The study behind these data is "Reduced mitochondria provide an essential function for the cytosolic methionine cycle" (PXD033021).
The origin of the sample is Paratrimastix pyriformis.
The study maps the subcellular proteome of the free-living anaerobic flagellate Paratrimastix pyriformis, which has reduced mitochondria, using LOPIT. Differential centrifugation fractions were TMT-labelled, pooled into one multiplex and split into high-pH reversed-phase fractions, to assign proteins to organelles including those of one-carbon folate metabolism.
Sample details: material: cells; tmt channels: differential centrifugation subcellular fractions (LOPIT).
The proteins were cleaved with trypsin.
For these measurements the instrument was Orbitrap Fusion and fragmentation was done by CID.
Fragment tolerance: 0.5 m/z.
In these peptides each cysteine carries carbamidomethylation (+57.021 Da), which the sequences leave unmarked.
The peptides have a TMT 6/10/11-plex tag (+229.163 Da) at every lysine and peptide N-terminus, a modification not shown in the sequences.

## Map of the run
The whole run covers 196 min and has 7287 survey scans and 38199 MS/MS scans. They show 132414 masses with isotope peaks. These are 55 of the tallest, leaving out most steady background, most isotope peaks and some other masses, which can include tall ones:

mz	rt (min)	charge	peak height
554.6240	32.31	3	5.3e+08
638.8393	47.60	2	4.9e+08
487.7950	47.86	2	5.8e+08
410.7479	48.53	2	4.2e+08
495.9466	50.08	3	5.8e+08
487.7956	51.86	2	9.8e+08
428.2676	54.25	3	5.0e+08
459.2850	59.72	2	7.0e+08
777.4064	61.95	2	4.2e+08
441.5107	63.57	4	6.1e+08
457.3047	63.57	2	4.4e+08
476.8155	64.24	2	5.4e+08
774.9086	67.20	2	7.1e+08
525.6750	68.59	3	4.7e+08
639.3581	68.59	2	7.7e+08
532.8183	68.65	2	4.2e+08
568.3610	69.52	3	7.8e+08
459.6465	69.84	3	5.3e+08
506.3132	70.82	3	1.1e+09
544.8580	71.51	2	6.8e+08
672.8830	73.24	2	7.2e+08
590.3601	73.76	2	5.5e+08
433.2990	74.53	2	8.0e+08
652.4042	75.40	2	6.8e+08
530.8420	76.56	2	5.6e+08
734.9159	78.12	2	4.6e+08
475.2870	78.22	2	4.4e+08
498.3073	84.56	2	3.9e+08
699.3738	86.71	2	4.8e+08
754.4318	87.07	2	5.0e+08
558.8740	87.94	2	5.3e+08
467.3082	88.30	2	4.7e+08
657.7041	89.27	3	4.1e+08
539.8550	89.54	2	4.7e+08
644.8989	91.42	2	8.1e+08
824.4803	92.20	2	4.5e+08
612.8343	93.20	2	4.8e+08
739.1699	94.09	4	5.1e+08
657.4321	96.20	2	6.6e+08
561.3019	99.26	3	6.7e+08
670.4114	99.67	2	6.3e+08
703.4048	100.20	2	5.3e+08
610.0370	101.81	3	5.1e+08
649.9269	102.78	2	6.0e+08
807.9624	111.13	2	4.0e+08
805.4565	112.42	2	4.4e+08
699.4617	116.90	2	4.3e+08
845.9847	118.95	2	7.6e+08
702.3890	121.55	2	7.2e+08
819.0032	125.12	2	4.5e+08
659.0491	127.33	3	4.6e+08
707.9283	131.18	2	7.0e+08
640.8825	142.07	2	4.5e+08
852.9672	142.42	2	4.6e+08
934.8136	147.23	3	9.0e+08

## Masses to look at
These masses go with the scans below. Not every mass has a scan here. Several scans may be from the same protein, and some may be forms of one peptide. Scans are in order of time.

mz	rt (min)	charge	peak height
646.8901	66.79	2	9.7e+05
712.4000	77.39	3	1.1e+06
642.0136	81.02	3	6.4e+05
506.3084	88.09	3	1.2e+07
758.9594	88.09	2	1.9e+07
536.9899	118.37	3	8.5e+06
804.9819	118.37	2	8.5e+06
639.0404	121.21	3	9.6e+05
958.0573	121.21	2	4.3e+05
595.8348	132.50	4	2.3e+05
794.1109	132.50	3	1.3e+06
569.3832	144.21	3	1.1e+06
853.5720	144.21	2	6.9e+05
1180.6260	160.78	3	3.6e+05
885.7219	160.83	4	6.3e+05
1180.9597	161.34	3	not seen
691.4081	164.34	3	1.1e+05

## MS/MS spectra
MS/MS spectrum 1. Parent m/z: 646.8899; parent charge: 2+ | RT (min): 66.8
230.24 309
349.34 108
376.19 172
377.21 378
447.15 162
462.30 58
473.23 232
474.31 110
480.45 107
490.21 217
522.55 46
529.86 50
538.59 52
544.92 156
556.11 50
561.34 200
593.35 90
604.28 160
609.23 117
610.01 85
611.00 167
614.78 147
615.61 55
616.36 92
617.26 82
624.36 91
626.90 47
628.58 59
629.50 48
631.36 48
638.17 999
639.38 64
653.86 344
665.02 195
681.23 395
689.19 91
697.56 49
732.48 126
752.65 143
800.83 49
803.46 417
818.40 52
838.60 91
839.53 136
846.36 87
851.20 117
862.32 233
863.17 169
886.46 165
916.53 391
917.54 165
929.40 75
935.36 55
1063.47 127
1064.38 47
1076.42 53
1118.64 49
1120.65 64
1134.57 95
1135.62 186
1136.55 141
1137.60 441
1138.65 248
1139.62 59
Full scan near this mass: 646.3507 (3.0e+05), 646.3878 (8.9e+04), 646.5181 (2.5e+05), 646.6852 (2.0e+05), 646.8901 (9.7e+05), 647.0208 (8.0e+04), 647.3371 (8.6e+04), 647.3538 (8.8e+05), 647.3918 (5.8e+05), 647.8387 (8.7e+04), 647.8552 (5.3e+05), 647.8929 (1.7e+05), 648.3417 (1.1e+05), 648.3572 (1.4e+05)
Likeliest peptide: FINQNAK, 0.99
Source protein: Eukaryotic translation initiation factor 3 subunit E (PAPYR_4895, A0ABQ8UM88)
Peak identities:
mz,ion
349.34,a1
376.19,y1
377.21,b1
447.15,y2
462.30,a2
490.21,b2
561.34,y3
604.28,b3
638.17,precursor-H2O 2+
689.19,y4
732.48,b4
803.46,y5
818.40,a5
846.36,b5
916.53,y6

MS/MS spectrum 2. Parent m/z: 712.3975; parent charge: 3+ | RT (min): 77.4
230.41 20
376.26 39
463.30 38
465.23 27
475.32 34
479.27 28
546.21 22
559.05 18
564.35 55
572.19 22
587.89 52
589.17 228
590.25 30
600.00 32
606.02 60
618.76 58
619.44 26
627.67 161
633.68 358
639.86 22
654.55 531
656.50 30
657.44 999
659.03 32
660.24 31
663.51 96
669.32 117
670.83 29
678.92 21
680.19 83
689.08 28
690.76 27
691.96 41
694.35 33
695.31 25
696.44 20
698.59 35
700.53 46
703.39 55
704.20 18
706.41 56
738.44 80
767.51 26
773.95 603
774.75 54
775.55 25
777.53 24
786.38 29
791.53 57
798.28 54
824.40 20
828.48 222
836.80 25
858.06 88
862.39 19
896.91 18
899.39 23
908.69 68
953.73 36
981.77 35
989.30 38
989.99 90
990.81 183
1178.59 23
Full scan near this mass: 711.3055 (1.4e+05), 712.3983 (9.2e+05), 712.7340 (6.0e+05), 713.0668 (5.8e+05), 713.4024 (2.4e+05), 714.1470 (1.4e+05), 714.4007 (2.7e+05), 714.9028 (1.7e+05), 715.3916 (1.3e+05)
Likeliest peptide: LKQECGYSFTSK, 0.99
Source protein: Eukaryotic translation initiation factor 3 subunit E (PAPYR_4895, A0ABQ8UM88)
Peak identities:
mz,ion
376.26,y1
463.30,y2
546.21,y3-H2O
564.35,y3
587.89,b6 2+
654.55,y9 2+
669.32,b7 2+
694.35,y4-NH3
700.53,b2
786.38,b9 2+
798.28,y5
828.48,b3
1178.59,y8

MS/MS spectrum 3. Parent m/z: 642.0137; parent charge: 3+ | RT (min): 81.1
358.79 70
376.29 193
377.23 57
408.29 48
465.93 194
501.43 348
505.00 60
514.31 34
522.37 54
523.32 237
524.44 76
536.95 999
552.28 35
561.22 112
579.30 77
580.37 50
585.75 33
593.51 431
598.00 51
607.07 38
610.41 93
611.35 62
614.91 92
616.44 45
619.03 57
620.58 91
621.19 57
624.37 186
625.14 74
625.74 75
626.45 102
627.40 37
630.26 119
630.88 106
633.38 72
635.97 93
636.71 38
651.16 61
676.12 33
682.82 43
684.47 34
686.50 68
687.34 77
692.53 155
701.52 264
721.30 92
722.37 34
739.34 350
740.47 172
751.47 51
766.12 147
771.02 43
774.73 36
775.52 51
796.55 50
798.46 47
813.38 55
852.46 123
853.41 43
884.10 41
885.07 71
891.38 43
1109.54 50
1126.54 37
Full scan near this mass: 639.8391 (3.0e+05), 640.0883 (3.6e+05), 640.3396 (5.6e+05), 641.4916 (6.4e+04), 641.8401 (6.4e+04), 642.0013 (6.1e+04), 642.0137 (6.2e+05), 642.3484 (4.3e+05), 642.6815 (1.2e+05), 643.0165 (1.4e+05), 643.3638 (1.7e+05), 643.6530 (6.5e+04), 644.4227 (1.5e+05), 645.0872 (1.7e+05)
Likeliest peptide: TTHM[Oxidation]VDAAIDTFK, 0.99
Source protein: Eukaryotic translation initiation factor 3 subunit E (PAPYR_4895, A0ABQ8UM88)
Peak identities:
mz,ion
376.29,y1
377.23,y1 M+1
465.93,b6 2+
501.43,b7 2+
523.32,y2
524.44,y2 M+1
536.95,b8 2+
593.51,b9 2+
624.37,y3
635.97,precursor-H2O 3+
692.53,b11-H2O 2+
701.52,b11 2+
721.30,y4-H2O
739.34,y4
740.47,y4 M+1
766.12,b12-H2O 2+
852.46,y5
853.41,y5 M+1
1109.54,y8

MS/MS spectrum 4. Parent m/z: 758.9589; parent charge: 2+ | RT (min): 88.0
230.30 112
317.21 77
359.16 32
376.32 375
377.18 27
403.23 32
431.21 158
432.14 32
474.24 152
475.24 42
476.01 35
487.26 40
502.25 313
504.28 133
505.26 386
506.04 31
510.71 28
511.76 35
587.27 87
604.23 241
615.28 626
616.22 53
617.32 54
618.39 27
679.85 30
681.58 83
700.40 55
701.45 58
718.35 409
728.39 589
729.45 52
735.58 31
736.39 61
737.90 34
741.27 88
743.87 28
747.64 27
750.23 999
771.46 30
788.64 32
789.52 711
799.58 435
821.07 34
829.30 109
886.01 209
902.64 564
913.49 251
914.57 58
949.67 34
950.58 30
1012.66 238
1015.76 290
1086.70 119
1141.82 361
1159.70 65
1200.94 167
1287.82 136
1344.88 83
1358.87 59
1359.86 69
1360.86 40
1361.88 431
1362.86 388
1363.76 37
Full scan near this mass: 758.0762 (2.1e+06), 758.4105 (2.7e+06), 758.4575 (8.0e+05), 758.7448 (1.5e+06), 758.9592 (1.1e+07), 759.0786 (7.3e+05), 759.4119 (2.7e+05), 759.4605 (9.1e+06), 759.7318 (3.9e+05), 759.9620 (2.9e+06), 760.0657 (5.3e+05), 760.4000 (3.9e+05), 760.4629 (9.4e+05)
Likeliest peptide: SNALLANVEK, 0.99
Source protein: Eukaryotic translation initiation factor 3 subunit E (PAPYR_4895, A0ABQ8UM88)
Peak identities:
mz,ion
317.21,b1
359.16,y1-NH3
376.32,y1
377.18,y1 M+1
403.23,a2
431.21,b2
432.14,b2 M+1
474.24,a3
487.26,y2-H2O
502.25,b3
505.26,y2
587.27,a4 or y3-NH3
604.23,y3
615.28,b4
616.22,b4 M+1
701.45,y4-NH3
718.35,y4
728.39,b5
729.45,b5 M+1
750.23,precursor-H2O 2+
789.52,y5
799.58,b6
902.64,y6
913.49,b7
914.57,b7 M+1
1012.66,b8
1015.76,y7
1086.70,y8
1141.82,b9
1200.94,y9

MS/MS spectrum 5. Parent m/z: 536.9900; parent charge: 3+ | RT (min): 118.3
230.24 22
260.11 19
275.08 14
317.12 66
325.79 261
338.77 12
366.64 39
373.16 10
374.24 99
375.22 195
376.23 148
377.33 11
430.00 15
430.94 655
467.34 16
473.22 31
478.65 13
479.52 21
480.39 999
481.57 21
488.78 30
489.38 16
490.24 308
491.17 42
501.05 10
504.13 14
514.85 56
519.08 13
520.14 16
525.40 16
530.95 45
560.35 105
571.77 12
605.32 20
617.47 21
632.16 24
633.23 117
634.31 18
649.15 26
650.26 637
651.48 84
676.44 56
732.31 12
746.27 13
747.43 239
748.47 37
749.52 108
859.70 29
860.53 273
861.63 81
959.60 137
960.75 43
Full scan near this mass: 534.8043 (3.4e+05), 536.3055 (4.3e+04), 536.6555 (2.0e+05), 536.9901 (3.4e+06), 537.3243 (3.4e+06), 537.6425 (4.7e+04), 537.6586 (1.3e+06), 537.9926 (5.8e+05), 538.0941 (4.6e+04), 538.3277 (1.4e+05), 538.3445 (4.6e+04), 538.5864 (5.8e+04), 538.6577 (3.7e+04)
Likeliest peptide: YLVAALVCNK, 0.99
Source protein: Eukaryotic translation initiation factor 3 subunit E (PAPYR_4895, A0ABQ8UM88)
Peak identities:
mz,ion
325.79,y3 2+
374.24,b5 2+
375.22,y4 2+
376.23,y1
377.33,y1 M+1
430.94,b6 2+
473.22,y2-NH3
480.39,b7 2+
490.24,y2
491.17,y2 M+1
530.95,precursor-H2O 3+
560.35,b8 2+
617.47,b9 2+
633.23,y3-NH3
634.31,y3-NH3 M+1
650.26,y3
676.44,b4
747.43,b5
748.47,b5 M+1
749.52,y4
860.53,b6
861.63,b6 M+1
959.60,b7
960.75,b7 M+1

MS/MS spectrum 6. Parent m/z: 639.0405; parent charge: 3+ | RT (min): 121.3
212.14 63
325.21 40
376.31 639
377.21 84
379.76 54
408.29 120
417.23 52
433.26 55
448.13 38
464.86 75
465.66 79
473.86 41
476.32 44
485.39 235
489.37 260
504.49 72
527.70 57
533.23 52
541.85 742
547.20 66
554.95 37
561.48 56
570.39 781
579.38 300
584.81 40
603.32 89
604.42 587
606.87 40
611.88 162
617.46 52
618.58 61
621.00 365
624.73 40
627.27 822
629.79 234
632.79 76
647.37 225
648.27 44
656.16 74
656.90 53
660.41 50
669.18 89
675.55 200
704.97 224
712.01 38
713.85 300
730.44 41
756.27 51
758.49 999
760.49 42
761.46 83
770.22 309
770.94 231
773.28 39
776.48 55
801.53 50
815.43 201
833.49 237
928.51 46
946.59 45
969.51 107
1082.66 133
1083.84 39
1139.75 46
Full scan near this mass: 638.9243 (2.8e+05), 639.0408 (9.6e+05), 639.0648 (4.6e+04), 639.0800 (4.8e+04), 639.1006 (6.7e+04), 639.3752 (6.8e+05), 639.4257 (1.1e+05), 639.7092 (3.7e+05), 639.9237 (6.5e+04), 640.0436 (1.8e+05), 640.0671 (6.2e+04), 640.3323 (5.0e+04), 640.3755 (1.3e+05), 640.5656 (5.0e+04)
Likeliest peptide: LTWQPNLGTADLK, 0.99
Source protein: Eukaryotic translation initiation factor 3 subunit E (PAPYR_4895, A0ABQ8UM88)
Peak identities:
mz,ion
376.31,y1
377.21,y1 M+1
408.29,y6-H2O 2+
417.23,y6 2+
464.86,y7-H2O 2+
473.86,y7 2+
476.32,b6-H2O 2+
485.39,b6 2+
489.37,y2
541.85,b7 2+
561.48,b8-H2O 2+
570.39,b8 2+
579.38,y9 2+
604.42,y3
611.88,b9-H2O 2+
621.00,b9 2+
647.37,b10-H2O 2+
675.55,y4
704.97,b11-H2O 2+
713.85,b11 2+
730.44,a4
758.49,b4
761.46,b12-H2O 2+
770.22,b12 2+
776.48,y5
833.49,y6
946.59,y7
969.51,b6
1082.66,b7
1083.84,b7 M+1
1139.75,b8

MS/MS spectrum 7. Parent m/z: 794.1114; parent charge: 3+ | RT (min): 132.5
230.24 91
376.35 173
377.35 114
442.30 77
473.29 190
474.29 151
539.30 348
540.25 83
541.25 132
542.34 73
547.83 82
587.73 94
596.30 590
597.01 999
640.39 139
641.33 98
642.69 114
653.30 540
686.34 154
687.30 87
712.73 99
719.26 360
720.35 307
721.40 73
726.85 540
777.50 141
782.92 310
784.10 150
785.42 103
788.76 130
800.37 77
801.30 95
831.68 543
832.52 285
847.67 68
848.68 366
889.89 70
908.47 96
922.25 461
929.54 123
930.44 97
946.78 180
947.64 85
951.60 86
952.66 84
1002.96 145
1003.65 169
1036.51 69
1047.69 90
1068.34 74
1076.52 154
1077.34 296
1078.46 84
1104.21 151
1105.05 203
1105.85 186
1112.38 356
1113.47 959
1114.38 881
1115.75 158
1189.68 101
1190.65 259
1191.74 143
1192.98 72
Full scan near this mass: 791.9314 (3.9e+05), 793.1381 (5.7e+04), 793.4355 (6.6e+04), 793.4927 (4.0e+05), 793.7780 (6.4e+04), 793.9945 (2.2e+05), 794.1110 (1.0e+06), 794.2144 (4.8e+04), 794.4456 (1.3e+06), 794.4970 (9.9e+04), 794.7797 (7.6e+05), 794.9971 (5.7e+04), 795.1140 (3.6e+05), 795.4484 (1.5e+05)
Likeliest peptide: FLNDKDIFENFYK, 0.99
Source protein: Eukaryotic translation initiation factor 3 subunit E (PAPYR_4895, A0ABQ8UM88)
Peak identities:
mz,ion
376.35,y1
539.30,y2
540.25,y2 M+1
596.30,b6 2+
653.30,y8 2+ or b7 2+
686.34,y3
687.30,y3 M+1
719.26,b4
726.85,b8 2+
800.37,y4
831.68,y9 2+
929.54,y5
1002.96,b12 2+ or y12 2+
1076.52,y6 or b5
1189.68,y7

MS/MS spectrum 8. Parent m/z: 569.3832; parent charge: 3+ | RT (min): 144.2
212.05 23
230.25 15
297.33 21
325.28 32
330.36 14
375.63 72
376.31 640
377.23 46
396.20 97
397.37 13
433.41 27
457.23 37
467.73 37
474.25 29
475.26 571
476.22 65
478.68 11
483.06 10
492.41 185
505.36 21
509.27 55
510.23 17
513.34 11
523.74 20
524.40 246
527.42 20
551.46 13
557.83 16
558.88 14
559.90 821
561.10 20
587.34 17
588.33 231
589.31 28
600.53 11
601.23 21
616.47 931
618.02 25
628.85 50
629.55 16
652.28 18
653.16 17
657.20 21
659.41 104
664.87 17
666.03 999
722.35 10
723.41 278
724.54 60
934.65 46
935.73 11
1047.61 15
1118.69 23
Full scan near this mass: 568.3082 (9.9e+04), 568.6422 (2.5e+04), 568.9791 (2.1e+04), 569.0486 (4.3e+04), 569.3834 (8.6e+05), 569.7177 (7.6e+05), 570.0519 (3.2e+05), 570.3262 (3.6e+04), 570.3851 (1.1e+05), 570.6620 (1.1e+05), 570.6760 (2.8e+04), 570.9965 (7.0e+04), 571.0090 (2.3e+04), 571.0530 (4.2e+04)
Likeliest peptide: LLGPIPGGLALVK, 0.99
Source protein: Eukaryotic translation initiation factor 3 subunit E (PAPYR_4895, A0ABQ8UM88)
Peak identities:
mz,ion
376.31,y1
377.23,y1 M+1
457.23,y2-H2O
467.73,b8 2+
475.26,y2
476.22,y2 M+1
492.41,y8 2+
513.34,b3
524.40,b9 2+
559.90,b10 2+
588.33,y3
589.31,y3 M+1
616.47,b11 2+
659.41,y4
666.03,b12 2+
723.41,b5
724.54,b5 M+1
934.65,b8
935.73,b8 M+1
1047.61,b9
1118.69,b10

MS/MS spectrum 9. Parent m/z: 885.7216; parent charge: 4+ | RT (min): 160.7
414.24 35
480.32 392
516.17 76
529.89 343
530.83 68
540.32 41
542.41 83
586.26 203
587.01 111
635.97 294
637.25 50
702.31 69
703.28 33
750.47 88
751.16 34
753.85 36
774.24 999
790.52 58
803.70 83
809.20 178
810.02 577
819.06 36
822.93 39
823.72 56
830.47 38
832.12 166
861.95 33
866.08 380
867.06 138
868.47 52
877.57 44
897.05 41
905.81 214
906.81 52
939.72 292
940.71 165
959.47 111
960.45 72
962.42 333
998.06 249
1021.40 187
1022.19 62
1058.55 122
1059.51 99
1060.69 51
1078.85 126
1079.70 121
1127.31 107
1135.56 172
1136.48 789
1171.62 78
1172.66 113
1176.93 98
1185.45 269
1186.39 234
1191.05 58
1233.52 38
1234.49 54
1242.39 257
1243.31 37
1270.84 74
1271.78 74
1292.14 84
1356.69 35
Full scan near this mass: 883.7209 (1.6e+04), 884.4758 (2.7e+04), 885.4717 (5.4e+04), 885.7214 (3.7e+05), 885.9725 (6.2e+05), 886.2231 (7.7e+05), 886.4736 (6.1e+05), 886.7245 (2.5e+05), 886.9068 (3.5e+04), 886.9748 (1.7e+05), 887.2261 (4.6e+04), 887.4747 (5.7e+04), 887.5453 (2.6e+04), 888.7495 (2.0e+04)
Likeliest peptide: LAQCQEVLVNDYFLAPLKDEFLENGR, 0.99
Source protein: Eukaryotic translation initiation factor 3 subunit E (PAPYR_4895, A0ABQ8UM88)
Peak identities:
mz,ion
414.24,b2
480.32,b6 2+
529.89,b7 2+
542.41,b3
635.97,b9 2+
702.31,b4
703.28,b4 M+1
750.47,b11 2+
774.24,y11 2+
830.47,b5
832.12,b12 2+
866.08,y13 2+
905.81,b13 2+
939.72,y14 2+
959.47,b6
960.45,b6 M+1
962.42,b14 2+
1021.40,y15 2+
1058.55,b7
1059.51,b7 M+1
1078.85,y16 2+
1135.56,y17 2+
1171.62,b8
1185.45,y18 2+
1270.84,b9
1271.78,b9 M+1

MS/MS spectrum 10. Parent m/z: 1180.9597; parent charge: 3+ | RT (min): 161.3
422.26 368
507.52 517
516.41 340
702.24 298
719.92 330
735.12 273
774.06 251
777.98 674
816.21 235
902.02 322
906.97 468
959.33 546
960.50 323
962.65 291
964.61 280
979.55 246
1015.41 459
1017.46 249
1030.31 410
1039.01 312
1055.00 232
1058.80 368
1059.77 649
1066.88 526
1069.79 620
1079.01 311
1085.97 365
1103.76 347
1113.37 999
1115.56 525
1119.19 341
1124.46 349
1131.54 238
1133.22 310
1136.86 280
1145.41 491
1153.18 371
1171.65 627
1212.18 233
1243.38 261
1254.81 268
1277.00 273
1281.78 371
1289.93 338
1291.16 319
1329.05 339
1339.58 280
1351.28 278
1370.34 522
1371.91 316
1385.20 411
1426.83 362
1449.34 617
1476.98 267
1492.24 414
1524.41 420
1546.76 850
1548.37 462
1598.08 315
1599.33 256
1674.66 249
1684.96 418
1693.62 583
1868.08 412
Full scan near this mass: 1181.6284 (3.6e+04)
Likeliest peptide: LAQCQEVLVNDYFLAPLKDEFLENGR via the M+1 peak, 0.90
Source protein: Eukaryotic translation initiation factor 3 subunit E (PAPYR_4895, A0ABQ8UM88)
Peak identities:
mz,ion
702.24,b4
735.12,y6
774.06,y11 2+
959.33,b6
960.50,b6 M+1
979.55,y8
1079.01,y16 2+
1171.65,b8
1476.98,b21 2+
1546.76,y11
1598.08,b23 2+
1674.66,b25-H2O 2+ or b25-NH3 2+

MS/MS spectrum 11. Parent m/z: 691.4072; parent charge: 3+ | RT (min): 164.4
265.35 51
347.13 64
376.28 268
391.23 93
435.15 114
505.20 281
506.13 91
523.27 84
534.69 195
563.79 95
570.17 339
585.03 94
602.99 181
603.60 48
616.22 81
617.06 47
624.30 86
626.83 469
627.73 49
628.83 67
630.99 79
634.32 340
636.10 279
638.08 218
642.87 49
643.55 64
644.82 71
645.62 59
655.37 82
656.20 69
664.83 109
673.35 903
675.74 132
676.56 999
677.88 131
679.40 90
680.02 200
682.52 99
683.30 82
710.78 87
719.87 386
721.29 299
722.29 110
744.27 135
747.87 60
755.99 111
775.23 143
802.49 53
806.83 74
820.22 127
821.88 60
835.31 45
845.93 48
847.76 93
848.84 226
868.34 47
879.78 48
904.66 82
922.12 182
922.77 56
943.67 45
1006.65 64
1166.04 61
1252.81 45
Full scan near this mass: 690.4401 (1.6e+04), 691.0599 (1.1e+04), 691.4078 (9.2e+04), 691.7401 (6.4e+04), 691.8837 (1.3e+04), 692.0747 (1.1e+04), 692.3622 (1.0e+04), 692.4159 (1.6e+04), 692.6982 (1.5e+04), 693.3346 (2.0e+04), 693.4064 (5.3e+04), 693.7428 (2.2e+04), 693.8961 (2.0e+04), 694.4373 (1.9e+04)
Likeliest peptide: LAAALQAAQ[Deamidated]ALVSEEK, 0.60; else LAAALQ[Deamidated]AAQALVSEEK, 0.25
Source protein: Eukaryotic translation initiation factor 3 subunit E (PAPYR_4895, A0ABQ8UM88)
Peak identities, assuming the first:
mz,ion
376.28,y1
505.20,y2
506.13,y2 M+1
534.69,b9 2+
570.17,b10 2+
602.99,y9 2+
616.22,y3-H2O
626.83,b11 2+
634.32,y3
638.08,y10 2+
676.56,b12 2+
710.78,b13-H2O 2+
719.87,b13 2+
721.29,y4
722.29,y4 M+1
848.84,b15 2+
868.34,b7

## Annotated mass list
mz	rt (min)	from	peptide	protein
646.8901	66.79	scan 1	FINQNAK	Eukaryotic translation initiation factor 3 subunit E (A0ABQ8UM88)
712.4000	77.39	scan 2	LKQECGYSFTSK	Eukaryotic translation initiation factor 3 subunit E (A0ABQ8UM88)
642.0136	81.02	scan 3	TTHM[Oxidation]VDAAIDTFK	Eukaryotic translation initiation factor 3 subunit E (A0ABQ8UM88)
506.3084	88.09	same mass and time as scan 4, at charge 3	SNALLANVEK	Eukaryotic translation initiation factor 3 subunit E (A0ABQ8UM88)
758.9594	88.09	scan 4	SNALLANVEK	Eukaryotic translation initiation factor 3 subunit E (A0ABQ8UM88)
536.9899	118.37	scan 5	YLVAALVCNK	Eukaryotic translation initiation factor 3 subunit E (A0ABQ8UM88)
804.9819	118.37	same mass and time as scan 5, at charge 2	YLVAALVCNK	Eukaryotic translation initiation factor 3 subunit E (A0ABQ8UM88)
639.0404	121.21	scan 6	LTWQPNLGTADLK	Eukaryotic translation initiation factor 3 subunit E (A0ABQ8UM88)
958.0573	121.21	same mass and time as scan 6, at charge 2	LTWQPNLGTADLK	Eukaryotic translation initiation factor 3 subunit E (A0ABQ8UM88)
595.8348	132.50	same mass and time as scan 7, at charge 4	FLNDKDIFENFYK	Eukaryotic translation initiation factor 3 subunit E (A0ABQ8UM88)
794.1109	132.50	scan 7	FLNDKDIFENFYK	Eukaryotic translation initiation factor 3 subunit E (A0ABQ8UM88)
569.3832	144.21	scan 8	LLGPIPGGLALVK	Eukaryotic translation initiation factor 3 subunit E (A0ABQ8UM88)
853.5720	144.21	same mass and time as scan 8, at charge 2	LLGPIPGGLALVK	Eukaryotic translation initiation factor 3 subunit E (A0ABQ8UM88)
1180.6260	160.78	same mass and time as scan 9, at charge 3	LAQCQEVLVNDYFLAPLKDEFLENGR	Eukaryotic translation initiation factor 3 subunit E (A0ABQ8UM88)
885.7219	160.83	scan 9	LAQCQEVLVNDYFLAPLKDEFLENGR	Eukaryotic translation initiation factor 3 subunit E (A0ABQ8UM88)
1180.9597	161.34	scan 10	LAQCQEVLVNDYFLAPLKDEFLENGR via the M+1 peak	Eukaryotic translation initiation factor 3 subunit E (A0ABQ8UM88)
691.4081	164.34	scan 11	LAAALQAAQ[Deamidated]ALVSEEK (site uncertain)	Eukaryotic translation initiation factor 3 subunit E (A0ABQ8UM88)

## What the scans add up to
- Scans 1, 2, 3, 4, 5, 6, 7, 8, 9, 10 and 11: 10 peptides of Eukaryotic translation initiation factor 3 subunit E (PAPYR_4895, A0ABQ8UM88). These scans cover residues 47-59, 179-194, 289-298, 343-368, 445-454, 792-804, 872-878, 916-928, 953-964 and 1041-1053 of its 1235 residues.